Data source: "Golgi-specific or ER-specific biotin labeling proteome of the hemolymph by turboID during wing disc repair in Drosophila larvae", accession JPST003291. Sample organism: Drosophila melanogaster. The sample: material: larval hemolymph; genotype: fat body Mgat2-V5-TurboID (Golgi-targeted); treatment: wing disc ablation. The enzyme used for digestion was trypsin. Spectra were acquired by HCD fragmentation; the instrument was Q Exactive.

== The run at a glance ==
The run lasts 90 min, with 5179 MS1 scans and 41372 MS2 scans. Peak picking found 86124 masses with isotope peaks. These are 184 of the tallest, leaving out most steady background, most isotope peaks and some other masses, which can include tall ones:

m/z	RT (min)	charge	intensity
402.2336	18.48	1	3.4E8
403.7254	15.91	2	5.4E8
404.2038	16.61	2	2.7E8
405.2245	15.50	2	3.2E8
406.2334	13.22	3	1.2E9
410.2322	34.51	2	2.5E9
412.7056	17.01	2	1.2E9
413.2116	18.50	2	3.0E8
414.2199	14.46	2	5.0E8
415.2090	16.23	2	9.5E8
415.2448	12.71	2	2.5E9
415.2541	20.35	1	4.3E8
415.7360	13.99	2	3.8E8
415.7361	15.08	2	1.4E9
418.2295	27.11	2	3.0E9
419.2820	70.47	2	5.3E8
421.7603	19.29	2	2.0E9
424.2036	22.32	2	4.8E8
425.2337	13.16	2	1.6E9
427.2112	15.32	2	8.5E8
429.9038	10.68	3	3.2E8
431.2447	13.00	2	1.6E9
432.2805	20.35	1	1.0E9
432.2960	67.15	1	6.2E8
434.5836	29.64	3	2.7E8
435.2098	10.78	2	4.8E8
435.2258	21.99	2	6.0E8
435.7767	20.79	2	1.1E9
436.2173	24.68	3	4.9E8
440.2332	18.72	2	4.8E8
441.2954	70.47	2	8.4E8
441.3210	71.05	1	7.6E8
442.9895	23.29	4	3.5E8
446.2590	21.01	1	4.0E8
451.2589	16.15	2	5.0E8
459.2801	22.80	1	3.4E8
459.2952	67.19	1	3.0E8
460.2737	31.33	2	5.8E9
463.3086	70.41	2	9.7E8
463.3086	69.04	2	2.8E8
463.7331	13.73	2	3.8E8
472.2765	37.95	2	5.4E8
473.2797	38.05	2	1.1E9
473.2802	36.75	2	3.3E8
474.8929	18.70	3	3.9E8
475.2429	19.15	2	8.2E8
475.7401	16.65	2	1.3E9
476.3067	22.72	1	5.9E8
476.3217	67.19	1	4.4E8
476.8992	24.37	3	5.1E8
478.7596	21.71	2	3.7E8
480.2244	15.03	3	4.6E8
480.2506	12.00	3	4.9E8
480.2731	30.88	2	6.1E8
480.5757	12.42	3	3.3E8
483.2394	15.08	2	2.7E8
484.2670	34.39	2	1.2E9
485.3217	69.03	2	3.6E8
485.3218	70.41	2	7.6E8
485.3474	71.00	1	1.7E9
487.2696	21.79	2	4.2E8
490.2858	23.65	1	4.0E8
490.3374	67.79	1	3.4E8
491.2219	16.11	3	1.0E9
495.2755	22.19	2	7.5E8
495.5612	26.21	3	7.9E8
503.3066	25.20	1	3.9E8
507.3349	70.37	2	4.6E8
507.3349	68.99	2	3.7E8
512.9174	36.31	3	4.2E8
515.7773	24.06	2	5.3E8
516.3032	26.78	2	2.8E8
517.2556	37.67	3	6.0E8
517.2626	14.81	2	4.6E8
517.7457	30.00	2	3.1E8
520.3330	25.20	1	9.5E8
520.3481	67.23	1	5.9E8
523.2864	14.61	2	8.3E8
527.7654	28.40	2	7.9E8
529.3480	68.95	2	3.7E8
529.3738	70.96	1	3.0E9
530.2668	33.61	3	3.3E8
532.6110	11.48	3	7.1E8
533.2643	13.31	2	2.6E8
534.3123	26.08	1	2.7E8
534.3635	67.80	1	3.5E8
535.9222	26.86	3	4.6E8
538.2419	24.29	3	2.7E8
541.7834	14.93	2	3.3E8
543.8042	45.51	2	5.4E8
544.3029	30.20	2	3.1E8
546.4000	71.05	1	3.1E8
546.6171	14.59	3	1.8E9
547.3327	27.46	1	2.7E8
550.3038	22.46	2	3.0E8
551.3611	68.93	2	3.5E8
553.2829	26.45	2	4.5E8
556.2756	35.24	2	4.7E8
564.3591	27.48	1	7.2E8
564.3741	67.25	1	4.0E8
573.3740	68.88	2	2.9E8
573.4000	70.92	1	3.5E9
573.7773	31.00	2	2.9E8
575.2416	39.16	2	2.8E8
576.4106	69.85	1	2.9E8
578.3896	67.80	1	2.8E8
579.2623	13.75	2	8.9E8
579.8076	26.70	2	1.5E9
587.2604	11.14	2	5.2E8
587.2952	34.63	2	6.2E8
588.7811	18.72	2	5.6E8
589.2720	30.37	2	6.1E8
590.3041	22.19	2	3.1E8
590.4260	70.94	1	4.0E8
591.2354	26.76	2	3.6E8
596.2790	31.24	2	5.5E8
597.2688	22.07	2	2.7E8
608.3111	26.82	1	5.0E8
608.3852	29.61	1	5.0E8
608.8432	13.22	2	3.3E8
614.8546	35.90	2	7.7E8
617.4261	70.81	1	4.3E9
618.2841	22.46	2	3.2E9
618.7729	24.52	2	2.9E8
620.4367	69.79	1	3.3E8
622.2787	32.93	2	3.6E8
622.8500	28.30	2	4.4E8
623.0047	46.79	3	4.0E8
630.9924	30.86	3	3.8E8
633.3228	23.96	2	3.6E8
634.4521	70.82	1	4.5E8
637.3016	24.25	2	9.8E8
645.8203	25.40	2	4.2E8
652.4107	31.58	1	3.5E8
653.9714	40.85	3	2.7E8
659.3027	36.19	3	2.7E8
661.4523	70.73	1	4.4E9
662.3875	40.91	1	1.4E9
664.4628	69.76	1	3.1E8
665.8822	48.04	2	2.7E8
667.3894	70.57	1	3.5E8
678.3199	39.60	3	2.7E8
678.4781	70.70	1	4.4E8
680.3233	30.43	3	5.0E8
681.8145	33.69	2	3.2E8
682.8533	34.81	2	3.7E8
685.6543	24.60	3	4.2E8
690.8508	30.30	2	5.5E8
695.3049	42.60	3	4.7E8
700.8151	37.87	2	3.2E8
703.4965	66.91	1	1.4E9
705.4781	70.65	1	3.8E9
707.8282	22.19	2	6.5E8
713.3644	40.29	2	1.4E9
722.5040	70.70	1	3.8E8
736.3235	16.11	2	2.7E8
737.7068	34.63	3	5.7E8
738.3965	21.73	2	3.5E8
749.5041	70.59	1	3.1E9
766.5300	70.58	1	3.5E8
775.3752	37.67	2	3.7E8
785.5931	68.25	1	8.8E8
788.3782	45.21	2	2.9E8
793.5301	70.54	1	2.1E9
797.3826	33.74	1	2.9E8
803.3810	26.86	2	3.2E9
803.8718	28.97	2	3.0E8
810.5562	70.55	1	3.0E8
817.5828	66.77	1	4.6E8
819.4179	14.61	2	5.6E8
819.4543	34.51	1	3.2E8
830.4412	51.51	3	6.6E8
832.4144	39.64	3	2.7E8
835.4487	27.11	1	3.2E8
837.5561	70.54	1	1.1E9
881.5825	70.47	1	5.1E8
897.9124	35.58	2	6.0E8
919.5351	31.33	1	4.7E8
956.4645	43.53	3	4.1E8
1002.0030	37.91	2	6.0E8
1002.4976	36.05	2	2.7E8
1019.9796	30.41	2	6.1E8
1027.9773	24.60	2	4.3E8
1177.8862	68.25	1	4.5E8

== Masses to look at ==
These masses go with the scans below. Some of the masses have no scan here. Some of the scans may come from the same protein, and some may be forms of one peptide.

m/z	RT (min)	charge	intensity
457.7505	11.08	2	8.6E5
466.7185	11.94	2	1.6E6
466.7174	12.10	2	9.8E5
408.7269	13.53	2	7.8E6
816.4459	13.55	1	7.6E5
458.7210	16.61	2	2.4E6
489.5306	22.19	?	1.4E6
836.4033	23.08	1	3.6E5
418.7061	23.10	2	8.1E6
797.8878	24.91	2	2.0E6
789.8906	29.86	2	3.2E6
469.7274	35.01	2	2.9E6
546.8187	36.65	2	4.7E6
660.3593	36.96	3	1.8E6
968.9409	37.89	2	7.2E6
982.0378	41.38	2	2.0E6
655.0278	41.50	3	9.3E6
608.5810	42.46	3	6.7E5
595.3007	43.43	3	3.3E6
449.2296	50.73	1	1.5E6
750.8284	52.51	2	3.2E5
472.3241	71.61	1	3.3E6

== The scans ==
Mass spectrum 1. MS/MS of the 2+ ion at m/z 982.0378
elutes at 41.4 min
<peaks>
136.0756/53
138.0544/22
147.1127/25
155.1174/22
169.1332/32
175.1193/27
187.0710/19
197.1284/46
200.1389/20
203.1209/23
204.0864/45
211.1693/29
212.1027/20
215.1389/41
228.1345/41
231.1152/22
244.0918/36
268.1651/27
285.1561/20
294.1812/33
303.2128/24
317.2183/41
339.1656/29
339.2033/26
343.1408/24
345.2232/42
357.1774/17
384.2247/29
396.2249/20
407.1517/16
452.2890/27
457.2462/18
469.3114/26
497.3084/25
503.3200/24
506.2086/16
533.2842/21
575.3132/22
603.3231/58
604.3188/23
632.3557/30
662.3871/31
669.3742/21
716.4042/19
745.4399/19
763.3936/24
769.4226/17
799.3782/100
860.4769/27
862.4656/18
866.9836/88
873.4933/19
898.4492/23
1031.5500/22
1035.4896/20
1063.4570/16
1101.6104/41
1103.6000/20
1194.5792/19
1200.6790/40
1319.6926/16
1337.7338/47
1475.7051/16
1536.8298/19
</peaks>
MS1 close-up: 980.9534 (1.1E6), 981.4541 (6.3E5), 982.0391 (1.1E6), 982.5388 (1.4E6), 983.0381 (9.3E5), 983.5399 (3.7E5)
Peak identities: 147.1127 [y1] | 203.1209 [a2] | 231.1152 [b2] | 268.1651 [PVA internal] | 317.2183 [y3] | 396.2249 [PVAQ internal] | 503.3200 [y5] | 533.2842 [PVAQH internal] | 632.3557 [y6] | 669.3742 [y12²⁺] | 745.4399 [y7] | 763.3936 [b7] | 860.4769 [y8] | 862.4656 [b8] | 866.9836 [y16²⁺] | 1101.6104 [y10] | 1103.6000 [b10] | 1200.6790 [y11] | 1337.7338 [y12] | 1536.8298 [y14]
Matches:
* VMPVAQHVQIDLESVGLK (secure, 99%)
Source protein: Hemolectin, isoform A (Hml, Q9VU94)
Probably co-isolated: EINEYEFHVPNMYFK [z=2] - 294.1812 [y2] | 357.1774 [b3] | 457.2462 [y3] | 799.3782 [y6] | 898.4492 [y7]

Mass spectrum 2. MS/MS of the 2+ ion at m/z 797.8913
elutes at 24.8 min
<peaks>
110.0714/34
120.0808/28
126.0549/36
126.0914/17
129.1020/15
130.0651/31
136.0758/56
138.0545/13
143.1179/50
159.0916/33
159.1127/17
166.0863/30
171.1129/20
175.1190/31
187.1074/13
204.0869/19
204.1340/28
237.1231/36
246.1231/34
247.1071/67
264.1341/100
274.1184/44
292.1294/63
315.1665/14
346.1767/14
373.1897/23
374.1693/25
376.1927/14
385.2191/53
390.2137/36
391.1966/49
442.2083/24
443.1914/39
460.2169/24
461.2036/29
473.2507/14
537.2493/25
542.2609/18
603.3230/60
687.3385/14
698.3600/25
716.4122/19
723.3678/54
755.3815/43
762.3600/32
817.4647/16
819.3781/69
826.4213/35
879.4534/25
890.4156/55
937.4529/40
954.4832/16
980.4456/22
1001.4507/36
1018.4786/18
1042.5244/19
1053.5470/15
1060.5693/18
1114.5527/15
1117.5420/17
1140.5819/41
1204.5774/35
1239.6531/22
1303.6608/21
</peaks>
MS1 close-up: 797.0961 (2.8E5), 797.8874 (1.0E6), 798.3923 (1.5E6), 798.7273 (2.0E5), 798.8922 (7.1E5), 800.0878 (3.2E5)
Peak identities: 129.1020 [y1-H2O] | 136.0758 [immonium Y] | 159.0916 [immonium W] | 187.1074 [y2-NH3] | 204.1340 [y2] | 264.1341 [a2] | 274.1184 [b2-H2O] | 292.1294 [b2] | 315.1665 [SVQ internal] | 373.1897 [b3-H2O] | 374.1693 [b3-NH3] | 390.2137 [y3] | 391.1966 [b3] | 460.2169 [b4-H2O] | 461.2036 [b4-NH3] | 473.2507 [y4-CH4SO] | 537.2493 [y4] | 698.3600 [y6-CH4SO] | 755.3815 [y7-CH4SO] | 762.3600 [y6] | 819.3781 [y7] | 826.4213 [y8-CH4SO] | 890.4156 [y8] | 954.4832 [y9-CH4SO] | 1001.4507 [y9-NH3] | 1018.4786 [y9] | 1053.5470 [y10-CH4SO] | 1117.5420 [y10] | 1140.5819 [y11-CH4SO] | 1204.5774 [y11] | 1239.6531 [y12-CH4SO]
Matches:
* QYVSVQAGPQM[Oxidation]WGK (secure, 99%)
Source protein: Hemolectin, isoform A (Hml, Q9VU94)

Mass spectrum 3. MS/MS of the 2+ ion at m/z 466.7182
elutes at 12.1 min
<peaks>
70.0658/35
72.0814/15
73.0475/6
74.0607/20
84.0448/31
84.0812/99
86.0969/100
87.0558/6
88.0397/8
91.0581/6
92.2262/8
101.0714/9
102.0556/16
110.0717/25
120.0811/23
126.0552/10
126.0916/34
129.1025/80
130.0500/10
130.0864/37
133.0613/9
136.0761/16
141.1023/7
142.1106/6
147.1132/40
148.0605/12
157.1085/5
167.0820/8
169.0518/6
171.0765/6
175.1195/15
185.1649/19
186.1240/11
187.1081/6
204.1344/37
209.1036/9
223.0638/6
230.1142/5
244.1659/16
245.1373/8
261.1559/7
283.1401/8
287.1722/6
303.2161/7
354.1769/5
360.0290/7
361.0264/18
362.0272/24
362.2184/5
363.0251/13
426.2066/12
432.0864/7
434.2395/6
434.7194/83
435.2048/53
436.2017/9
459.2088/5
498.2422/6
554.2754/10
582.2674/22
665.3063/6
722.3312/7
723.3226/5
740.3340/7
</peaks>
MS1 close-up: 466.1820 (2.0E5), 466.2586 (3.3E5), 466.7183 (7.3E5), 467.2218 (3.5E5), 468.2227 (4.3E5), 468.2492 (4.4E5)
Peak identities: 84.0812 [immonium K-NH3] | 88.0397 [immonium D] | 120.0811 [immonium F] | 129.1025 [y1-H2O] | 130.0864 [y1-NH3] | 136.0761 [immonium Y] | 147.1132 [y1] | 186.1240 [y2-H2O] | 187.1081 [y2-NH3] | 204.1344 [y2] | 287.1722 [y3-CH4SO] | 434.2395 [y4-CH4SO] | 434.7194 [precursor-CH4SO²⁺] | 435.2048 [b3] | 498.2422 [y4] | 554.2754 [a4] | 582.2674 [b4] | 665.3063 [b5-CH4SO] | 722.3312 [b6-CH4SO]
Matches:
* RYDFM[Oxidation]GK (secure, 98%)
Source protein: Hemolectin, isoform A (Hml, Q9VU94)

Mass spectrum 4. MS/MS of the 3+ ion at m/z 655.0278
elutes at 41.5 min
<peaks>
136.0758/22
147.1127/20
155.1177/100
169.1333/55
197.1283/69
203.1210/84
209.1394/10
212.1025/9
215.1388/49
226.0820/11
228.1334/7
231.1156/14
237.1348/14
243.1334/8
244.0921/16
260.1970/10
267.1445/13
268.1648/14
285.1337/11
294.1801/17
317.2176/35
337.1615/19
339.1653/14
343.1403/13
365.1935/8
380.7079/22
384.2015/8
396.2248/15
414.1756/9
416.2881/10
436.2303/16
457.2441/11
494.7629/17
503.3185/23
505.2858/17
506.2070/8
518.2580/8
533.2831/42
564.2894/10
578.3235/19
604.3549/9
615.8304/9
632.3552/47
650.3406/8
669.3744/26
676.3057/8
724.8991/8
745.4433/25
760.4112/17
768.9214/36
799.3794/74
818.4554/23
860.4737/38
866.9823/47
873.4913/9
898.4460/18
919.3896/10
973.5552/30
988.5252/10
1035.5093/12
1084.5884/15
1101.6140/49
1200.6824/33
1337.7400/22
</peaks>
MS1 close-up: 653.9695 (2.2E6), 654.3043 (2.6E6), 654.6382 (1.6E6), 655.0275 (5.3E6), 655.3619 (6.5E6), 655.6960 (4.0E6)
Same neutral mass as scan 1, in a different charge state and at about the same time. Recurring here: that scan's y6, y7, y8, y10, y11, y12, y12²⁺ and y16²⁺.
Peak identities: 147.1127 [y1] | 169.1333 [PV-CO internal] | 197.1283 [PV internal] | 203.1210 [a2] | 209.1394 [HV-CO internal] | 228.1334 [VQ internal] | 231.1156 [b2] | 237.1348 [HV internal] | 260.1970 [y2] | 268.1648 [PVA internal] | 317.2176 [y3] | 337.1615 [AQH internal] | 365.1935 [QHV internal] | 396.2248 [PVAQ internal] | 416.2881 [y4] | 436.2303 [VAQH internal] | 503.3185 [y5] | 533.2831 [PVAQH internal] | 578.3235 [y16³⁺] | 632.3552 [y6] | 669.3744 [y12²⁺] | 745.4433 [y7] | 760.4112 [y14-NH3²⁺] | 768.9214 [y14²⁺] | 818.4554 [y15²⁺] | 860.4737 [y8] | 866.9823 [y16²⁺] | 973.5552 [y9] | 1084.5884 [y10-NH3] | 1101.6140 [y10] | 1200.6824 [y11] | 1337.7400 [y12]
Matches:
* VMPVAQHVQIDLESVGLK (secure, 99%)
Source protein: Hemolectin, isoform A (Hml, Q9VU94)
Probably co-isolated: EINEYEFHVPNMYFK [z=3] - 243.1334 [b2] | 294.1801 [y2] | 457.2441 [y3] | 799.3794 [y6] | 898.4460 [y7] | 1035.5093 [y8]

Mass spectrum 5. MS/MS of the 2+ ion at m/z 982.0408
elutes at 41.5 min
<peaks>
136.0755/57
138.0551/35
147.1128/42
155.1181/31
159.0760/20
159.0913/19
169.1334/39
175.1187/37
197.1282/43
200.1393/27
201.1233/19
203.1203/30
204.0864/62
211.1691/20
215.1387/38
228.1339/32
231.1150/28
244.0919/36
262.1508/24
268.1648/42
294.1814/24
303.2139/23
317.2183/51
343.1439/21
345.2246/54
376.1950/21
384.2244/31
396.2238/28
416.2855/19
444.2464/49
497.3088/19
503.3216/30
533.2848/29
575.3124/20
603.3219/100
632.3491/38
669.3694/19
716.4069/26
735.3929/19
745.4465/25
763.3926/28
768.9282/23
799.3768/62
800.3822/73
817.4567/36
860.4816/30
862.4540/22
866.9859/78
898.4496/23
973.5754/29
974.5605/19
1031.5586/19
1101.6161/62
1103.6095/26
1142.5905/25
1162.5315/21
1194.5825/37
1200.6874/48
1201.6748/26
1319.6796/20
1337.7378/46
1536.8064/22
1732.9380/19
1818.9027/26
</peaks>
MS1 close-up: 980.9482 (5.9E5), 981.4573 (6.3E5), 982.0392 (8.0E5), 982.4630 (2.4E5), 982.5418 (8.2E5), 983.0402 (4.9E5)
Same neutral mass as scan 4, in a different charge state and at about the same time. Recurring here: scan 4's y8, y9, y10, y11, y12, y12²⁺, y14²⁺ and y16²⁺.
Peak identities: 147.1128 [y1] | 203.1203 [a2] | 231.1150 [b2] | 268.1648 [PVA internal] | 317.2183 [y3] | 396.2238 [PVAQ internal] | 416.2855 [y4] | 503.3216 [y5] | 533.2848 [PVAQH internal] | 632.3491 [y6] | 669.3694 [y12²⁺] | 735.3929 [a7] | 745.4465 [y7] | 763.3926 [b7] | 768.9282 [y14²⁺] | 860.4816 [y8] | 862.4540 [b8] | 866.9859 [y16²⁺] | 973.5754 [y9] | 1101.6161 [y10] | 1103.6095 [b10] | 1200.6874 [y11] | 1337.7378 [y12] | 1732.9380 [y16]
Matches:
* VMPVAQHVQIDLESVGLK (secure, 99%)
Source protein: Hemolectin, isoform A (Hml, Q9VU94)

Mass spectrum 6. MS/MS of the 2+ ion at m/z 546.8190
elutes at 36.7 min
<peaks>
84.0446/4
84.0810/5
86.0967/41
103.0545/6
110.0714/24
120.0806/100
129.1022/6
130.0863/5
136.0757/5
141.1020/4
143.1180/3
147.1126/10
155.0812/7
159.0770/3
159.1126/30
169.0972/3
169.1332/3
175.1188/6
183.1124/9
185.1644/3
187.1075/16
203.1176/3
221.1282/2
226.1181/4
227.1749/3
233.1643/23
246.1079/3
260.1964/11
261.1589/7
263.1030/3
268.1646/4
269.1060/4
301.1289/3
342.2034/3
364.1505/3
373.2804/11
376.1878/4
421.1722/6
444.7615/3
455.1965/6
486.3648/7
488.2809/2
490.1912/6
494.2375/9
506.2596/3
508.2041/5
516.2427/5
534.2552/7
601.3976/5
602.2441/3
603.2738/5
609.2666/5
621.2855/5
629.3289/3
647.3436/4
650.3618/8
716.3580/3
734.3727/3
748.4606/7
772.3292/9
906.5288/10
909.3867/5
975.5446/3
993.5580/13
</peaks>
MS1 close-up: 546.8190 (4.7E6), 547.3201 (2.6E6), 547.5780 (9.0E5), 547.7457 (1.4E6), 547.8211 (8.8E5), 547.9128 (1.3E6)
Peak identities: 84.0810 [immonium K-NH3] | 86.0967 [immonium L/I] | 120.0806 [immonium F] | 129.1022 [y1-H2O] | 130.0863 [y1-NH3] | 147.1126 [y1] | 159.0770 [GT internal] | 159.1126 [a2] | 169.0972 [b2-H2O] | 187.1075 [b2] | 226.1181 [b3-H2O] | 227.1749 [II internal] | 246.1079 [SGT internal] | 260.1964 [y2] | 263.1030 [FD internal] | 342.2034 [DII internal] | 364.1505 [TFD internal] | 373.2804 [y3] | 376.1878 [FDI internal] | 421.1722 [GTFD internal] | 444.7615 [y8-H2O²⁺] | 486.3648 [y4] | 488.2809 [y9-H2O²⁺] | 601.3976 [y5] | 748.4606 [y6] | 906.5288 [y8] | 975.5446 [y9-H2O] | 993.5580 [y9]
Matches:
* VSGTFDIILK (secure, 99%)
Source protein: Hemolectin, isoform A (Hml, Q9VU94)

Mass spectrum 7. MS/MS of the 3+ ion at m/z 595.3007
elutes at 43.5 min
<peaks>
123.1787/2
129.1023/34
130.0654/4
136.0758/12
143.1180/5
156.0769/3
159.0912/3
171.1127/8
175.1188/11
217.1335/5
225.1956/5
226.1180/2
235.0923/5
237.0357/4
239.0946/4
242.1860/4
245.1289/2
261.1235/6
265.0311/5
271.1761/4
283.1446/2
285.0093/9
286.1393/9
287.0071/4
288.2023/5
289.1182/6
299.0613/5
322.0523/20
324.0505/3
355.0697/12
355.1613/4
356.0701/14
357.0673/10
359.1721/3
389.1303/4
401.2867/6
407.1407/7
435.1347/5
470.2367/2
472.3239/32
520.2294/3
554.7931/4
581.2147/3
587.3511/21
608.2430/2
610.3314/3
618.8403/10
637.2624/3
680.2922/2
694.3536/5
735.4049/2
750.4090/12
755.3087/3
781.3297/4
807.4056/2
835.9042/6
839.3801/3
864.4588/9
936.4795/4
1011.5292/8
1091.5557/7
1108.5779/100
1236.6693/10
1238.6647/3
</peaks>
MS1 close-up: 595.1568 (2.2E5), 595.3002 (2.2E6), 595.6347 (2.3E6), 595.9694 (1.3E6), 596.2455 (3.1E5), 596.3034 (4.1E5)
Peak identities: 136.0758 [immonium Y] | 143.1180 [a2] | 171.1127 [b2] | 175.1188 [y1] | 217.1335 [PF-CO internal] | 237.0357 [DC[+45.9877]-CO internal] | 242.1860 [IK internal] | 245.1289 [PF internal] | 265.0311 [DC[+45.9877] internal] | 271.1761 [y2-NH3] | 286.1393 [b3] | 288.2023 [y2] | 322.0523 [GDC[+45.9877] internal] | 359.1721 [PFN internal] | 401.2867 [y3] | 407.1407 [a4] | 435.1347 [b4] | 472.3239 [y4] | 554.7931 [y9²⁺] | 587.3511 [y5] | 610.3314 [y10-NH3²⁺] | 618.8403 [y10²⁺] | 637.2624 [PFNYD internal] | 750.4090 [y6] | 835.9042 [y14²⁺] | 864.4588 [y7] | 1011.5292 [y8] | 1091.5557 [y9-NH3] | 1108.5779 [y9] | 1236.6693 [y10]
Matches:
* LGDC[+45.9877]IKPFNYDALIR (probable, 90%)
Source protein: Hemolectin, isoform A (Hml, Q9VU94)

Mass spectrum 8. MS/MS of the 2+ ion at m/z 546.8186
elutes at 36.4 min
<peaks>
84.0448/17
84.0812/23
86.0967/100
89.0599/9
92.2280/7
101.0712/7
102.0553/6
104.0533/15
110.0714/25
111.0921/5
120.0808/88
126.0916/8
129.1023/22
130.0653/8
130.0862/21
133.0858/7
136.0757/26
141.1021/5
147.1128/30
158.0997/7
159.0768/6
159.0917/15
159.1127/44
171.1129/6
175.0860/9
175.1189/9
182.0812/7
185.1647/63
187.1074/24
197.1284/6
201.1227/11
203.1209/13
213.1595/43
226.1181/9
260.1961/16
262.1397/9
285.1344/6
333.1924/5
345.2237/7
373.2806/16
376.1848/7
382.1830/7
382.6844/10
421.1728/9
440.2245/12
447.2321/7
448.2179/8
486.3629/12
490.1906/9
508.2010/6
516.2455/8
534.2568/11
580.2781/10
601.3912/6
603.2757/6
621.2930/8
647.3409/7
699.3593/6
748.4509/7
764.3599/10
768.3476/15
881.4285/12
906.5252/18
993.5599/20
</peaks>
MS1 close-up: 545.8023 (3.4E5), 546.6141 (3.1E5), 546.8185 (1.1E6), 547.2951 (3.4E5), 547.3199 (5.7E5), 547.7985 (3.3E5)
Same precursor as scan 6 and at about the same time. The peaks in common include scan 6's b2, y1, y2, y3, y4, y5, y8 and y9.
Peak identities: 84.0812 [immonium K-NH3] | 86.0967 [immonium L/I] | 120.0808 [immonium F] | 129.1023 [y1-H2O] | 130.0862 [y1-NH3] | 147.1128 [y1] | 159.0768 [GT internal] | 159.1127 [a2] | 187.1074 [b2] | 226.1181 [b3-H2O] | 260.1961 [y2] | 373.2806 [y3] | 376.1848 [FDI internal] | 421.1728 [GTFD internal] | 486.3629 [y4] | 601.3912 [y5] | 906.5252 [y8] | 993.5599 [y9]
Matches:
* VSGTFDIILK (secure, 99%)
Source protein: Hemolectin, isoform A (Hml, Q9VU94)

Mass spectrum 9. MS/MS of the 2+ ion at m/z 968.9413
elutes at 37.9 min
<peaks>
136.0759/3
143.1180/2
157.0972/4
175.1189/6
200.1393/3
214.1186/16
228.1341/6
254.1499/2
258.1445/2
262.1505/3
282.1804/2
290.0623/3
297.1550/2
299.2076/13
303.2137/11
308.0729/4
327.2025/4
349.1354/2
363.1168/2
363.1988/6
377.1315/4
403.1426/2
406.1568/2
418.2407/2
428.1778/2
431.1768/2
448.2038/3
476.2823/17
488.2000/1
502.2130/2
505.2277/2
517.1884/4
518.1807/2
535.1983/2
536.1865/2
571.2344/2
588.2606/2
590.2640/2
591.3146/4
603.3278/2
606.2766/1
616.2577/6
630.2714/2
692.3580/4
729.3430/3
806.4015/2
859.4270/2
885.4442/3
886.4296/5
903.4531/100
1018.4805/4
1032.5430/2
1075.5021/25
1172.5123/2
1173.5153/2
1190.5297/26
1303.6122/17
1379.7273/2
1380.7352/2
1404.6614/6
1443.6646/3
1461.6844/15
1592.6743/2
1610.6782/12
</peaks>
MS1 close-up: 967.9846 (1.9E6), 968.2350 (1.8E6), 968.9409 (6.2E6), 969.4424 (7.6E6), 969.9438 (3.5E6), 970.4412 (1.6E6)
Peak identities: 157.0972 [b2] | 175.1189 [y1] | 214.1186 [b3] | 228.1341 [GGL internal] | 262.1505 [y2] | 290.0623 [C[+45.9877]GT-H2O internal] | 299.2076 [a4] | 308.0729 [C[+45.9877]GT internal] | 327.2025 [b4] | 363.1988 [y3] | 377.1315 [GGLC[+45.9877] internal] | 428.1778 [DPNT internal] | 476.2823 [y4] | 591.3146 [y5] | 616.2577 [b7-H2O] | 692.3580 [y6] | 729.3430 [b8-H2O] | 806.4015 [y7] | 885.4442 [y8-H2O] | 886.4296 [y8-NH3] | 903.4531 [y8] | 1018.4805 [y9] | 1075.5021 [y10] | 1172.5123 [y11-H2O] | 1173.5153 [y11-H2O iso1] | 1190.5297 [y11] | 1303.6122 [y12] | 1404.6614 [y13] | 1443.6646 [y14-H2O] | 1461.6844 [y14] | 1592.6743 [y15-H2O] | 1610.6782 [y15]
Matches:
* VGGLC[+45.9877]GTLDGDPNTDLTSR (probable, 90%)
Source protein: Hemolectin, isoform A (Hml, Q9VU94)

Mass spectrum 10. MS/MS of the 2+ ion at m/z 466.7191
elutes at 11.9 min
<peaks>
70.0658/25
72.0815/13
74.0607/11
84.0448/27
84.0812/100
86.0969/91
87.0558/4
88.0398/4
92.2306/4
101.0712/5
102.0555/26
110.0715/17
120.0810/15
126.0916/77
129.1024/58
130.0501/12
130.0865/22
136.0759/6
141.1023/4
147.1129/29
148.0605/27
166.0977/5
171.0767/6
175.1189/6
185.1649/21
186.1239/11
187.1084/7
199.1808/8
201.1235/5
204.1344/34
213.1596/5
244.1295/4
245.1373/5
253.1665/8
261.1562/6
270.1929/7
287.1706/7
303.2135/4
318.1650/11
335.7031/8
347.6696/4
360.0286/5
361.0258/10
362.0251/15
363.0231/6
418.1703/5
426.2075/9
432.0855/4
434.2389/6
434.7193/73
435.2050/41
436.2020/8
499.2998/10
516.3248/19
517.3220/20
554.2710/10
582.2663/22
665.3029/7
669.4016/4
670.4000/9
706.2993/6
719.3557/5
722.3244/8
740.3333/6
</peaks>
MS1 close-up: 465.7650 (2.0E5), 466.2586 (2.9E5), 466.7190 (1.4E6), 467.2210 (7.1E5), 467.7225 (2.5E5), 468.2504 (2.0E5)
Same precursor as scan 3 and at about the same time. Shared peaks include that scan's b3, b4, y1 and y2.
Peak identities: 84.0812 [immonium K-NH3] | 88.0398 [immonium D] | 120.0810 [immonium F] | 129.1024 [y1-H2O] | 130.0865 [y1-NH3] | 136.0759 [immonium Y] | 147.1129 [y1] | 186.1239 [y2-H2O] | 187.1084 [y2-NH3] | 204.1344 [y2] | 287.1706 [y3-CH4SO] | 418.1703 [b3-NH3] | 434.2389 [y4-CH4SO] | 434.7193 [precursor-CH4SO²⁺] | 435.2050 [b3] | 554.2710 [a4] | 582.2663 [b4] | 665.3029 [b5-CH4SO] | 722.3244 [b6-CH4SO]
Matches:
* RYDFM[Oxidation]GK (secure, 99%)
Source protein: Hemolectin, isoform A (Hml, Q9VU94)

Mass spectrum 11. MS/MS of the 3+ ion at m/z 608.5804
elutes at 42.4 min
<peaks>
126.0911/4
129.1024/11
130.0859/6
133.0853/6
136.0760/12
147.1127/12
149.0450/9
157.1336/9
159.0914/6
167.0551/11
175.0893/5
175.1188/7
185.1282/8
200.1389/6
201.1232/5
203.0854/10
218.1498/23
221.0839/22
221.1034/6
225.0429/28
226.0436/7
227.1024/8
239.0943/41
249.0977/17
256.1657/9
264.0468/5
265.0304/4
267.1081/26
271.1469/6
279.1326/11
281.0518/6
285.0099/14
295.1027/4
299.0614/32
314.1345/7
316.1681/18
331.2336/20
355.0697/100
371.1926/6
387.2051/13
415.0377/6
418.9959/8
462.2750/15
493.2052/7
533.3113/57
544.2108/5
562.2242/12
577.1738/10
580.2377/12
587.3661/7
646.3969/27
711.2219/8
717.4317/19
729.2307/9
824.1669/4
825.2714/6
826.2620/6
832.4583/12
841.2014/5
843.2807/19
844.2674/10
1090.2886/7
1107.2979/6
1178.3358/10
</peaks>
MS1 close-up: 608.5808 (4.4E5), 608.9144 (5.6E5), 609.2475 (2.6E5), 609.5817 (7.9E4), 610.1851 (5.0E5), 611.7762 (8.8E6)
Peak identities: 129.1024 [y1-H2O] | 130.0859 [y1-NH3] | 147.1127 [y1] | 157.1336 [AI-CO internal] | 175.0893 [AM-CO internal] | 185.1282 [AI internal] | 200.1389 [y2-H2O] | 201.1232 [y2-NH3] | 203.0854 [AM internal] | 218.1498 [y2] | 227.1024 [PE internal] | 249.0977 [b2-H2O] | 256.1657 [AIA internal] | 264.0468 [C[+45.9877]N internal] | 265.0304 [C[+45.9877]D internal] | 267.1081 [b2] | 314.1345 [PES internal] | 316.1681 [IAM internal] | 331.2336 [y3] | 371.1926 [DAIA internal] | 387.2051 [AIAM internal] | 462.2750 [y4] | 493.2052 [b4] | 533.3113 [y5] | 562.2242 [b5-H2O] | 577.1738 [PESC[+45.9877]N internal] | 580.2377 [b5] | 646.3969 [y6] | 711.2219 [b6-H2O] | 717.4317 [y7] | 729.2307 [b6] | 825.2714 [b7-H2O] | 832.4583 [y8] | 843.2807 [b7] | 1107.2979 [b9] | 1178.3358 [b10]
Matches:
* EHPESC[+45.9877]NC[+45.9877]DAIAMLAK (probable, 90%)
Source protein: Hemolectin, isoform A (Hml, Q9VU94)

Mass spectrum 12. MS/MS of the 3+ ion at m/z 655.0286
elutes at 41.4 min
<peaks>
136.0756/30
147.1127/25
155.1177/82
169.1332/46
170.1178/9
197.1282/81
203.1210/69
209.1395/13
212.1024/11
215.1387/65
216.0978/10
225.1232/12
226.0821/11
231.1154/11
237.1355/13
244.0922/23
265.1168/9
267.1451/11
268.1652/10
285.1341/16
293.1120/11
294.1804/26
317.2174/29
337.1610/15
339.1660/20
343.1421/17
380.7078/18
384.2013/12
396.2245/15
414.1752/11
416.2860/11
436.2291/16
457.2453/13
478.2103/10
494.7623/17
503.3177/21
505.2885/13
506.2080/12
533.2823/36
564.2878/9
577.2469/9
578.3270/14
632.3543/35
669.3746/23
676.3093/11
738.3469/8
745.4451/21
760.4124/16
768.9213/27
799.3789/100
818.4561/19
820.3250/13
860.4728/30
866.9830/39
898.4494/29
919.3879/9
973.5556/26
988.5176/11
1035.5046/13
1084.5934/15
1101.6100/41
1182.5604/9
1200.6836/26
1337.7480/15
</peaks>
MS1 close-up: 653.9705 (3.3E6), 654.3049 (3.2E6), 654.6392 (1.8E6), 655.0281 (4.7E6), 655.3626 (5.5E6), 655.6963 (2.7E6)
Same precursor as scan 4 and at about the same time. The peaks in common include scan 4's y10, y11, y12, y12²⁺, y14²⁺, y15²⁺, y16²⁺ and y16³⁺.
Peak identities: 147.1127 [y1] | 203.1210 [a2] | 231.1154 [b2] | 268.1652 [PVA internal] | 317.2174 [y3] | 337.1610 [AQH internal] | 396.2245 [PVAQ internal] | 416.2860 [y4] | 436.2291 [VAQH internal] | 503.3177 [y5] | 533.2823 [PVAQH internal] | 578.3270 [y16³⁺] | 632.3543 [y6] | 669.3746 [y12²⁺] | 745.4451 [y7] | 760.4124 [y14-NH3²⁺] | 768.9213 [y14²⁺] | 818.4561 [y15²⁺] | 860.4728 [y8] | 866.9830 [y16²⁺] | 973.5556 [y9] | 1084.5934 [y10-NH3] | 1101.6100 [y10] | 1200.6836 [y11] | 1337.7480 [y12]
Matches:
* VMPVAQHVQIDLESVGLK (secure, 99%)
Source protein: Hemolectin, isoform A (Hml, Q9VU94)
Probably co-isolated: EINEYEFHVPNMYFK [z=3] - 294.1804 [y2] | 457.2453 [y3] | 799.3789 [y6] | 898.4494 [y7] | 1035.5046 [y8]

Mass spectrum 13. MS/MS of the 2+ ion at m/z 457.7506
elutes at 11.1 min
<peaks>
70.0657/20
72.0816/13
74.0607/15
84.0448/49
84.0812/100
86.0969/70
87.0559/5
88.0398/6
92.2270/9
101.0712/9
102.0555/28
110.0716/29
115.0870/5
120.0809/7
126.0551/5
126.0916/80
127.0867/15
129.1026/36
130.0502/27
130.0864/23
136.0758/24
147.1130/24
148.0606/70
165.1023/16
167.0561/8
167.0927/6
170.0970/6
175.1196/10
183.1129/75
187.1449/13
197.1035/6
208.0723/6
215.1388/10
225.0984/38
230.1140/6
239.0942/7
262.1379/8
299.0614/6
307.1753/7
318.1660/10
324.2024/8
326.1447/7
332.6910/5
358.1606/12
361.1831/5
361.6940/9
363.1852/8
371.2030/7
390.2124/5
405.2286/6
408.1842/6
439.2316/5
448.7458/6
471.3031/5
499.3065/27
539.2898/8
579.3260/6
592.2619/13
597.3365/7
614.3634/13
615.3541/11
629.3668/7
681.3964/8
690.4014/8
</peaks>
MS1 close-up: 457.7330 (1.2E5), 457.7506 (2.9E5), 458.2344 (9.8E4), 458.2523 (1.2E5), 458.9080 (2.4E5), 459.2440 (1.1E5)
Peak identities: 74.0607 [immonium T] | 84.0812 [immonium K-NH3] | 86.0969 [immonium L/I] | 88.0398 [immonium D] | 110.0716 [immonium H] | 129.1026 [y1-H2O] | 130.0864 [y1-NH3] | 147.1130 [y1] | 197.1035 [a2] | 225.0984 [b2] | 262.1379 [y2] | 326.1447 [b3] | 363.1852 [y3] | 405.2286 [y7-H2O²⁺] | 439.2316 [b4] | 448.7458 [precursor-H2O²⁺] | 690.4014 [y6]
Matches:
* SHTLITDK (favoured, 80%)
Source protein: Hemolectin, isoform A (Hml, Q9VU94), if the peptide is right

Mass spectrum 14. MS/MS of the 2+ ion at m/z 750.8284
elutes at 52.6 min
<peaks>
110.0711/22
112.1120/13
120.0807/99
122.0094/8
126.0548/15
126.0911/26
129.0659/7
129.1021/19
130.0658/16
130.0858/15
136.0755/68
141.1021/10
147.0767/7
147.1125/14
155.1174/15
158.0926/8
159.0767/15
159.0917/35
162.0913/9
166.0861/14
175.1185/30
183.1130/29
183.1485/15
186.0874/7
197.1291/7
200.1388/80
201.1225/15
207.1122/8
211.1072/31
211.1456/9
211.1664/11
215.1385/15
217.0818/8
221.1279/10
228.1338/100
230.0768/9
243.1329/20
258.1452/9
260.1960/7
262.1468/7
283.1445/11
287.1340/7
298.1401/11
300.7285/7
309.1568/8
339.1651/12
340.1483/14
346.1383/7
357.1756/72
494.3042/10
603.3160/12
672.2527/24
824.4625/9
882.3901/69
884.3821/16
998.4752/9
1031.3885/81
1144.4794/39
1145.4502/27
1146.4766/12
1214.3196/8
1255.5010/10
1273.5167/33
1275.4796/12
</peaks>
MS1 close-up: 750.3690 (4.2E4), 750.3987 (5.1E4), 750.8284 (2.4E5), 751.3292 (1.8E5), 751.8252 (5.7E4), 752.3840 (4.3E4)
Peak identities: 120.0807 [immonium F] | 158.0926 [y1-NH3] | 175.1185 [y1] | 183.1130 [IS-H2O internal] | 183.1485 [PI-CO internal] | 200.1388 [a2] | 201.1225 [IS internal] | 211.1072 [b2-NH3] | 211.1456 [PI internal] | 215.1385 [LE-CO internal] | 228.1338 [b2] | 243.1329 [LE internal] | 339.1651 [b3-H2O] | 340.1483 [b3-NH3] | 357.1756 [b3] | 672.2527 [y6] | 882.3901 [y8] | 1031.3885 [y9] | 1144.4794 [y10] | 1255.5010 [y11-H2O] | 1273.5167 [y11]
Matches:
* NLEIC[+45.9877]PISC[+45.9877]GFGR (probable, 90%)
Source protein: Hemolectin, isoform A (Hml, Q9VU94)

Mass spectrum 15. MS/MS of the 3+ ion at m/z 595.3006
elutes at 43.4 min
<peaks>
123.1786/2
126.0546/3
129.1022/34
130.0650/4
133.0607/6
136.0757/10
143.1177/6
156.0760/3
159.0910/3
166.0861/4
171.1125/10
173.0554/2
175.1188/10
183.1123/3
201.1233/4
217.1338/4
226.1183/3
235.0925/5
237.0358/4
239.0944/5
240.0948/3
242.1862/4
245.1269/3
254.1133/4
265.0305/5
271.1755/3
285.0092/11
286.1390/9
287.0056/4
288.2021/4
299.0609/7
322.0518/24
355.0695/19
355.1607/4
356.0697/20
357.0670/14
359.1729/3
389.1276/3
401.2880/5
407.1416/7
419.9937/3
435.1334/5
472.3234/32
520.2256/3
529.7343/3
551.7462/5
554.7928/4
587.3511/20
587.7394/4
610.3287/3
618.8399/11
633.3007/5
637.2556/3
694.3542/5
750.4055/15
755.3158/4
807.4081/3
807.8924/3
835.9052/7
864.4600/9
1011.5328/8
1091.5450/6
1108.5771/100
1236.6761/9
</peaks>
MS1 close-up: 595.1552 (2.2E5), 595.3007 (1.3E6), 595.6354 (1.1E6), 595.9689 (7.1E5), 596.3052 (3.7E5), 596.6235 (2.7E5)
The same precursor as scan 7 and at about the same time. Recurring here: scan 7's y6, y7, y8, y9, y9²⁺, y10, y10²⁺ and y14²⁺.
Peak identities: 136.0757 [immonium Y] | 143.1177 [a2] | 171.1125 [b2] | 173.0554 [GD internal] | 175.1188 [y1] | 217.1338 [PF-CO internal] | 237.0358 [DC[+45.9877]-CO internal] | 242.1862 [IK internal] | 245.1269 [PF internal] | 265.0305 [DC[+45.9877] internal] | 271.1755 [y2-NH3] | 286.1390 [b3] | 288.2021 [y2] | 322.0518 [GDC[+45.9877] internal] | 359.1729 [PFN internal] | 401.2880 [y3] | 407.1416 [a4] | 435.1334 [b4] | 472.3234 [y4] | 554.7928 [y9²⁺] | 587.3511 [y5] | 610.3287 [y10-NH3²⁺] | 618.8399 [y10²⁺] | 750.4055 [y6] | 835.9052 [y14²⁺] | 864.4600 [y7] | 1011.5328 [y8] | 1091.5450 [y9-NH3] | 1108.5771 [y9] | 1236.6761 [y10]
Matches:
* LGDC[+45.9877]IKPFNYDALIR (probable, 90%)
Source protein: Hemolectin, isoform A (Hml, Q9VU94)

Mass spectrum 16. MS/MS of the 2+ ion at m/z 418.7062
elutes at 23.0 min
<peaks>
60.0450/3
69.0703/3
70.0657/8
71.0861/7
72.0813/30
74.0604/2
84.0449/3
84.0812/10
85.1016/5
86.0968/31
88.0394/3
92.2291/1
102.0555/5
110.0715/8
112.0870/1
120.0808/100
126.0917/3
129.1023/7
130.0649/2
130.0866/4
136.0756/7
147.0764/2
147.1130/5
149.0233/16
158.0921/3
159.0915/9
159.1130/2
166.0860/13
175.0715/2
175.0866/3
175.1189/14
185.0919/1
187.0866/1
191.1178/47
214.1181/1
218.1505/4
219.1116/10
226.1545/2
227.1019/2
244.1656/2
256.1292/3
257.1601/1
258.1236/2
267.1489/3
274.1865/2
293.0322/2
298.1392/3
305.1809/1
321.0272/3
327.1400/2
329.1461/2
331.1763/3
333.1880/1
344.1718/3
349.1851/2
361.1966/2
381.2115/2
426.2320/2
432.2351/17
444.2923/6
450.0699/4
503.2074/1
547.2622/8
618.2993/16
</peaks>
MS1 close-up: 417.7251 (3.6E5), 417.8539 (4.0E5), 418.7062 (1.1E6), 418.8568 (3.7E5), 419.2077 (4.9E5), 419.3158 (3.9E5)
Peak identities: 88.0394 [immonium D] | 112.0870 [immonium R-NH3] | 120.0808 [immonium F] | 158.0921 [y1-NH3] | 159.0915 [immonium W] | 175.1189 [y1] | 191.1178 [a2] | 219.1116 [b2] | 258.1236 [AW internal] | 344.1718 [y2-NH3] | 361.1966 [y2] | 432.2351 [y3] | 547.2622 [y4] | 618.2993 [y5]
Matches:
* AFADAWR (secure, 98%)
Source protein: Hemolectin, isoform A (Hml, Q9VU94)

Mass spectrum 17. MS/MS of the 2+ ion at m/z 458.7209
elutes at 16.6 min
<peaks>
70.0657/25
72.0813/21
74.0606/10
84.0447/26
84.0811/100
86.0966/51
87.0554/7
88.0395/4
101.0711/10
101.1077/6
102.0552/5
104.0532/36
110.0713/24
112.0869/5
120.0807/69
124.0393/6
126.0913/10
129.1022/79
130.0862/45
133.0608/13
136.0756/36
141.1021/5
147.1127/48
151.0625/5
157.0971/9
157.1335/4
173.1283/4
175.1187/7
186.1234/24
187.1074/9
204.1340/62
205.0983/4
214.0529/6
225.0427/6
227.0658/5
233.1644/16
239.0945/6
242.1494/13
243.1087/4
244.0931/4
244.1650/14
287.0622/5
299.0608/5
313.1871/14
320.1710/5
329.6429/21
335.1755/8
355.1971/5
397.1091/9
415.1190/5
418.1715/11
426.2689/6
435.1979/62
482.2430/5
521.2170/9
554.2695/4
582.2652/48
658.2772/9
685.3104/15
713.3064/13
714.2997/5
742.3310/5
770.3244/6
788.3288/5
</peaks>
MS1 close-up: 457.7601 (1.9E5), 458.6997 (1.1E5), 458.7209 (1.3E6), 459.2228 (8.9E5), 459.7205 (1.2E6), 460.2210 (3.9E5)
Against scan 3, the neutral mass is about 15.99 Da lighter. The peaks in common include scan 3's b3, b4, y1 and y2. Moved by the same mass: scan 3's y4 to 482.2430.
Peak identities: 84.0811 [immonium K-NH3] | 88.0395 [immonium D] | 101.1077 [immonium K] | 104.0532 [immonium M] | 112.0869 [immonium R-NH3] | 120.0807 [immonium F] | 129.1022 [y1-H2O] | 130.0862 [y1-NH3] | 136.0756 [immonium Y] | 147.1127 [y1] | 186.1234 [y2-H2O] | 187.1074 [y2-NH3] | 204.1340 [y2] | 320.1710 [b2] | 335.1755 [y3] | 418.1715 [b3-NH3] | 435.1979 [b3] | 482.2430 [y4] | 554.2695 [a4] | 582.2652 [b4] | 685.3104 [a5] | 713.3064 [b5] | 742.3310 [a6] | 770.3244 [b6]
Matches:
* RYDFMGK (secure, 99%)
Source protein: Hemolectin, isoform A (Hml, Q9VU94)

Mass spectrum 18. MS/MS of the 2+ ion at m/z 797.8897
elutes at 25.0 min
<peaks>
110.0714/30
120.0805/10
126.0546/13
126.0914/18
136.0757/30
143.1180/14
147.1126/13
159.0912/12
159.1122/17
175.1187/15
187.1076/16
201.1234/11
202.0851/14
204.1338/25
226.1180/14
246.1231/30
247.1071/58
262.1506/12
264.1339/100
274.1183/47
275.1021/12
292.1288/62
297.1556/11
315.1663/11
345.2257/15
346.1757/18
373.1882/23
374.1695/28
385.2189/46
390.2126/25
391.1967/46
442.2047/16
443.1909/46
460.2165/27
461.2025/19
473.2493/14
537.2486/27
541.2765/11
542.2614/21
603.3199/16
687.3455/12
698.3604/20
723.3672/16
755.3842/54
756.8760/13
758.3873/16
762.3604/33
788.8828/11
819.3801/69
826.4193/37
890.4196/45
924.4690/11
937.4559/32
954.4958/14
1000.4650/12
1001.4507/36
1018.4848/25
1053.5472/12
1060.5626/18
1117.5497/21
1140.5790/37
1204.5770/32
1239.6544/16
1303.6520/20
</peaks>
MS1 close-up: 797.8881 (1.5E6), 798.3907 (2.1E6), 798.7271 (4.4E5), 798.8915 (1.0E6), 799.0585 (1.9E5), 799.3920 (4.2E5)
The same precursor as scan 2 and at about the same time. The peaks in common include scan 2's y3, y4, y6, y7, y8, y9, y10 and y11.
Peak identities: 136.0757 [immonium Y] | 147.1126 [y1] | 159.0912 [immonium W] | 187.1076 [y2-NH3] | 204.1338 [y2] | 226.1180 [PQ internal] | 264.1339 [a2] | 274.1183 [b2-H2O] | 275.1021 [b2-NH3] | 292.1288 [b2] | 297.1556 [SVQ-H2O internal] | 315.1663 [SVQ internal] | 373.1882 [b3-H2O] | 374.1695 [b3-NH3] | 390.2126 [y3] | 391.1967 [b3] | 460.2165 [b4-H2O] | 461.2025 [b4-NH3] | 473.2493 [y4-CH4SO] | 537.2486 [y4] | 687.3455 [b6-H2O] | 698.3604 [y6-CH4SO] | 755.3842 [y7-CH4SO] | 758.3873 [b7-H2O] | 762.3604 [y6] | 788.8828 [precursor-H2O²⁺] | 819.3801 [y7] | 826.4193 [y8-CH4SO] | 890.4196 [y8] | 1001.4507 [y9-NH3] | 1018.4848 [y9] | 1053.5472 [y10-CH4SO] | 1117.5497 [y10] | 1140.5790 [y11-CH4SO] | 1204.5770 [y11] | 1239.6544 [y12-CH4SO] | 1303.6520 [y12]
Matches:
* QYVSVQAGPQM[Oxidation]WGK (secure, 99%)
Source protein: Hemolectin, isoform A (Hml, Q9VU94)

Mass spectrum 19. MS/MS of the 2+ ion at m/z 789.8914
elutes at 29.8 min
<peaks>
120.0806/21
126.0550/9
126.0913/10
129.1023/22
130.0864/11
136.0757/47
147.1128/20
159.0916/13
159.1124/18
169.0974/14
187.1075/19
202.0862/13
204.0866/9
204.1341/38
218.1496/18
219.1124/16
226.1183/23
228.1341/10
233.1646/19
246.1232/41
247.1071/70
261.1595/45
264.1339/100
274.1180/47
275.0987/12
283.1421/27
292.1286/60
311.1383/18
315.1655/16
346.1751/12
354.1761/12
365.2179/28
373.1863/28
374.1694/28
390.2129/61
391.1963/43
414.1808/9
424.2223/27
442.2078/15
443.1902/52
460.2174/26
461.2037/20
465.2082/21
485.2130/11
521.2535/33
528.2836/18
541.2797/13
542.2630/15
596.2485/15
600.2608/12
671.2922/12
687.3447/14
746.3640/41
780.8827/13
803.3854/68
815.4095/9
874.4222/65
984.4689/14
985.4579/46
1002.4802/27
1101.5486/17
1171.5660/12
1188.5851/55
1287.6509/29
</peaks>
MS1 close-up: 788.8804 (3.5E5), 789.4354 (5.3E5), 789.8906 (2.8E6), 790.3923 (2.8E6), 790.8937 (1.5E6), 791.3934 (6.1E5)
Against scan 18, the neutral mass is about 16.00 Da lighter. Shared peaks include that scan's b2, b3, y1, y2 and y3. Moved by the same mass: that scan's y4 to 521.2535, y6 to 746.3640, y7 to 803.3854, y8 to 874.4222, y9 to 1002.4802.
Peak identities: 129.1023 [y1-H2O] | 130.0864 [y1-NH3] | 136.0757 [immonium Y] | 147.1128 [y1] | 159.0916 [immonium W] | 187.1075 [y2-NH3] | 204.1341 [y2] | 226.1183 [PQ internal] | 228.1341 [VQ internal] | 264.1339 [a2] | 274.1180 [b2-H2O] | 275.0987 [b2-NH3] | 283.1421 [GPQ internal] | 292.1286 [b2] | 315.1655 [SVQ internal] | 354.1761 [QAGP internal] | 373.1863 [b3-H2O] | 374.1694 [b3-NH3] | 390.2129 [y3] | 391.1963 [b3] | 414.1808 [GPQM internal] | 460.2174 [b4-H2O] | 461.2037 [b4-NH3] | 521.2535 [y4] | 600.2608 [PQMWG internal] | 687.3447 [b6-H2O] | 746.3640 [y6] | 780.8827 [precursor-H2O²⁺] | 803.3854 [y7] | 815.4095 [b8-H2O] | 874.4222 [y8] | 985.4579 [y9-NH3] | 1002.4802 [y9] | 1101.5486 [y10] | 1188.5851 [y11] | 1287.6509 [y12]
Matches:
* QYVSVQAGPQMWGK (secure, 99%)
Source protein: Hemolectin, isoform A (Hml, Q9VU94)

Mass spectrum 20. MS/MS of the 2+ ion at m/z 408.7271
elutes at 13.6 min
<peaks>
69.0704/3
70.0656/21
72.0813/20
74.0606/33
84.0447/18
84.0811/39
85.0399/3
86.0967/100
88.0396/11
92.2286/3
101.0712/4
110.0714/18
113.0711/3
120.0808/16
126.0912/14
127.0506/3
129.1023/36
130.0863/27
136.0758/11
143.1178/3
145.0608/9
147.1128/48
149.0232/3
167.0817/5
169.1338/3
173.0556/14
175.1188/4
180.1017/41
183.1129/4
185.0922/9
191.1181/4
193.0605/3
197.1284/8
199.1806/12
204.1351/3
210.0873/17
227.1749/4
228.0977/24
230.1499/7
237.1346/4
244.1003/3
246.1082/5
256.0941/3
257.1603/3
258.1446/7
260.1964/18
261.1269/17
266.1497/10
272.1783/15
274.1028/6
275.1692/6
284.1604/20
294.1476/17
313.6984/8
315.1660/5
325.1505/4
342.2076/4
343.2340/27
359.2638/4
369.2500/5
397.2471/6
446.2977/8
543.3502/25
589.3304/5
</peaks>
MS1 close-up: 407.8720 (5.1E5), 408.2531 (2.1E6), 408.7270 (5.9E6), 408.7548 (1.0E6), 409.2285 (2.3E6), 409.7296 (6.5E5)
Peak identities: 70.0656 [immonium P] | 72.0813 [immonium V] | 74.0606 [immonium T] | 84.0811 [immonium K-NH3] | 86.0967 [immonium L/I] | 88.0396 [a1] | 129.1023 [y1-H2O] | 130.0863 [y1-NH3] | 145.0608 [a2] | 147.1128 [y1] | 167.0817 [PS-H2O internal] | 173.0556 [b2] | 185.0922 [PS internal] | 246.1082 [a3] | 256.0941 [b3-H2O] | 260.1964 [y2] | 266.1497 [PSV-H2O internal] | 272.1783 [y5²⁺] | 274.1028 [b3] | 284.1604 [PSV internal] | 313.6984 [y6-H2O²⁺] | 342.2076 [y7-H2O²⁺] | 359.2638 [y3] | 397.2471 [PSVI internal] | 446.2977 [y4] | 543.3502 [y5]
Matches:
* DGTPSVIK (secure, 99%)
Source protein: Hemolectin, isoform A (Hml, Q9VU94)

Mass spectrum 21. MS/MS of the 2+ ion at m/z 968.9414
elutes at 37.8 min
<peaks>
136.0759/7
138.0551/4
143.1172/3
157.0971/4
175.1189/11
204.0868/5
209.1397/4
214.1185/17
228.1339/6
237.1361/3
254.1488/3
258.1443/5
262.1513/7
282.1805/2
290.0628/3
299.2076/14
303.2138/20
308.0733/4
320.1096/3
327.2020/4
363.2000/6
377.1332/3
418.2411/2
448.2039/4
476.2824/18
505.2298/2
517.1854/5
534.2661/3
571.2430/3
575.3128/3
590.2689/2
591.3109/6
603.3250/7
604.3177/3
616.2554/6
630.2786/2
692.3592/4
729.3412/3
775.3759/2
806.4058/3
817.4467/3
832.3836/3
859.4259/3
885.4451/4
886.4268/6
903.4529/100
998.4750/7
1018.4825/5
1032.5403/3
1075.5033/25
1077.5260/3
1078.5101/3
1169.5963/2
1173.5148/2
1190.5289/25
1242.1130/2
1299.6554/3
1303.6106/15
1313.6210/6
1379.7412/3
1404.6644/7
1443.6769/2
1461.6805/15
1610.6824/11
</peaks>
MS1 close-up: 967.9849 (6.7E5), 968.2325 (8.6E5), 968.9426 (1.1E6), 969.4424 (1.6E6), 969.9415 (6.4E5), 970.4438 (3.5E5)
Same precursor as scan 9 and at about the same time. Recurring here: that scan's y8, y9, y10, y11, y12, y13, y14 and y15.
Peak identities: 157.0971 [b2] | 175.1189 [y1] | 214.1185 [b3] | 228.1339 [GGL internal] | 262.1513 [y2] | 290.0628 [C[+45.9877]GT-H2O internal] | 299.2076 [a4] | 308.0733 [C[+45.9877]GT internal] | 320.1096 [GLC[+45.9877] internal] | 327.2020 [b4] | 363.2000 [y3] | 377.1332 [GGLC[+45.9877] internal] | 476.2824 [y4] | 591.3109 [y5] | 616.2554 [b7-H2O] | 692.3592 [y6] | 729.3412 [b8-H2O] | 806.4058 [y7] | 885.4451 [y8-H2O] | 886.4268 [y8-NH3] | 903.4529 [y8] | 1018.4825 [y9] | 1075.5033 [y10] | 1173.5148 [y11-NH3] | 1190.5289 [y11] | 1303.6106 [y12] | 1404.6644 [y13] | 1443.6769 [y14-H2O] | 1461.6805 [y14] | 1610.6824 [y15]
Matches:
* VGGLC[+45.9877]GTLDGDPNTDLTSR (probable, 90%)
Source protein: Hemolectin, isoform A (Hml, Q9VU94)

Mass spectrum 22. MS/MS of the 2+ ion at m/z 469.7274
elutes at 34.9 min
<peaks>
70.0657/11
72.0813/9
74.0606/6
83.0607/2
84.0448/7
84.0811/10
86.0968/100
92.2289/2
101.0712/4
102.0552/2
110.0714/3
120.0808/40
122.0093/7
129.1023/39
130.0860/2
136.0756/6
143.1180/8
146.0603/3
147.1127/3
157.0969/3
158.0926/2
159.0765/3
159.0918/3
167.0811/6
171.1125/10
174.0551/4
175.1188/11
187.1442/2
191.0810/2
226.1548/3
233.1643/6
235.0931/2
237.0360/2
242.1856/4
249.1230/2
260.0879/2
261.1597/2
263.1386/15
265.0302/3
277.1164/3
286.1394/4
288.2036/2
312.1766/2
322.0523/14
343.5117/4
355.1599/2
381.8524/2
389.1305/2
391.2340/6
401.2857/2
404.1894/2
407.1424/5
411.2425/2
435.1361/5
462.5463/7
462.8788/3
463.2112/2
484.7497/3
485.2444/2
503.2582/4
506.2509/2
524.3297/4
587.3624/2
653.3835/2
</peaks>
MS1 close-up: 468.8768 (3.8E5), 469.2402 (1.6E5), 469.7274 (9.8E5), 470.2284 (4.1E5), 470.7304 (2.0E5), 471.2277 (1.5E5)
Peak identities: 70.0657 [immonium P] | 84.0811 [immonium K-NH3] | 86.0968 [immonium L/I] | 120.0808 [immonium F] | 143.1180 [a2] | 171.1125 [b2] | 226.1548 [KP internal] | 237.0360 [DC[+45.9877]-CO internal] | 242.1856 [IK internal] | 263.1386 [y2] | 265.0302 [DC[+45.9877] internal] | 286.1394 [b3] | 322.0523 [GDC[+45.9877] internal] | 391.2340 [y3] | 407.1424 [a4] | 435.1361 [b4]
Matches:
* LGDC[+45.9877]IKPF (uncertain, 45%)
Source protein: Hemolectin, isoform A (Hml, Q9VU94), if the peptide is right

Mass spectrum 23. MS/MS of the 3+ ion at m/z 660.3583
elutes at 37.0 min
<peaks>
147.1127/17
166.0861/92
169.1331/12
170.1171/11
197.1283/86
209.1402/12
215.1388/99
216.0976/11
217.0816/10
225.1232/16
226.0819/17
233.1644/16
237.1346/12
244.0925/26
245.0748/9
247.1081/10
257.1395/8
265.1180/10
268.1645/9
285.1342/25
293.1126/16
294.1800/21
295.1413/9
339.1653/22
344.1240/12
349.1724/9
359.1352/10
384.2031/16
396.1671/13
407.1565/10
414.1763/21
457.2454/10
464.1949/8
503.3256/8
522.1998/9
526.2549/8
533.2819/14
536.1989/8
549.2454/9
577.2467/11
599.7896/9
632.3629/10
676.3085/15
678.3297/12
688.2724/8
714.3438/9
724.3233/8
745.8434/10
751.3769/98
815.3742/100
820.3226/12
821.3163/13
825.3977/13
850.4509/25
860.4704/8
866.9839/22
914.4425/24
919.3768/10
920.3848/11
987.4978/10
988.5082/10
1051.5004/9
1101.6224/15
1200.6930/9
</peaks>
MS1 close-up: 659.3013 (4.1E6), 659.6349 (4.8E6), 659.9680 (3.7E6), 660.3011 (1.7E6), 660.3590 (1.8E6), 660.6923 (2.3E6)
Against scan 5, this peptide measures about 15.99 Da heavier. The peaks in common include that scan's y1, y5, y6, y8, y10, y11 and y16²⁺. Moved by the same mass: scan 5's b2 to 247.1081.
Peak identities: 147.1127 [y1] | 247.1081 [b2] | 503.3256 [y5] | 632.3629 [y6] | 860.4704 [y8] | 866.9839 [y16²⁺] | 988.5082 [b9-H2O] | 1101.6224 [y10] | 1200.6930 [y11]
Matches:
* VM[Oxidation]PVAQHVQIDLESVGLK (probable, 90%)
Source protein: Hemolectin, isoform A (Hml, Q9VU94)
Probably co-isolated: EINEYEFHVPNM[Oxidation]YFK [z=3] - 294.1800 [y2] | 457.2454 [y3] | 815.3742 [y6] | 914.4425 [y7] | 1051.5004 [y8]

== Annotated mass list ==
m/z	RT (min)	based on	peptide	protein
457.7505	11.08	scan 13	SHTLITDK (uncertain)	Hml, if the peptide is right
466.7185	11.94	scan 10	RYDFM[Oxidation]GK	Hml
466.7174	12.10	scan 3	RYDFM[Oxidation]GK	Hml
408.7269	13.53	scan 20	DGTPSVIK	Hml
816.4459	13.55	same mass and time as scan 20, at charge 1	DGTPSVIK	Hml
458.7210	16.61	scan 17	RYDFMGK	Hml
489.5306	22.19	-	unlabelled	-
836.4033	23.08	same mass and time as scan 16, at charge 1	AFADAWR	Hml
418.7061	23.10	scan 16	AFADAWR	Hml
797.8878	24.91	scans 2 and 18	QYVSVQAGPQM[Oxidation]WGK	Hml
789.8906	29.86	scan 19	QYVSVQAGPQMWGK	Hml
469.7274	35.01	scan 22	LGDC[+45.9877]IKPF (only a guess)	Hml, if the peptide is right
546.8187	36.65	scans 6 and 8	VSGTFDIILK	Hml
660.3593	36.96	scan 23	VM[Oxidation]PVAQHVQIDLESVGLK	Hml
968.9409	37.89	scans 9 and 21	VGGLC[+45.9877]GTLDGDPNTDLTSR	Hml
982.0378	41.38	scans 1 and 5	VMPVAQHVQIDLESVGLK	Hml
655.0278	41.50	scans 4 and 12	VMPVAQHVQIDLESVGLK	Hml
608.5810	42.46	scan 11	EHPESC[+45.9877]NC[+45.9877]DAIAMLAK	Hml
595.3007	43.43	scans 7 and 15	LGDC[+45.9877]IKPFNYDALIR	Hml
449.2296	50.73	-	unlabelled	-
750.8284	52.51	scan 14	NLEIC[+45.9877]PISC[+45.9877]GFGR	Hml
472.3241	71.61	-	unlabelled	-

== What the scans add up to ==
- Scans 1, 2, 3, 4, 5, 6, 7, 8, 9, 10, 11, 12, 14, 15, 16, 17, 18, 19, 20, 21 and 23: 10 peptides of Hemolectin, isoform A (Hml, Q9VU94). These scans cover residues 516-525, 577-594, 601-633, 643-649, 693-707, 720-735, 750-762, 866-872 and 922-929 of its 3843 residues. Scans 13 and 22 may belong here too.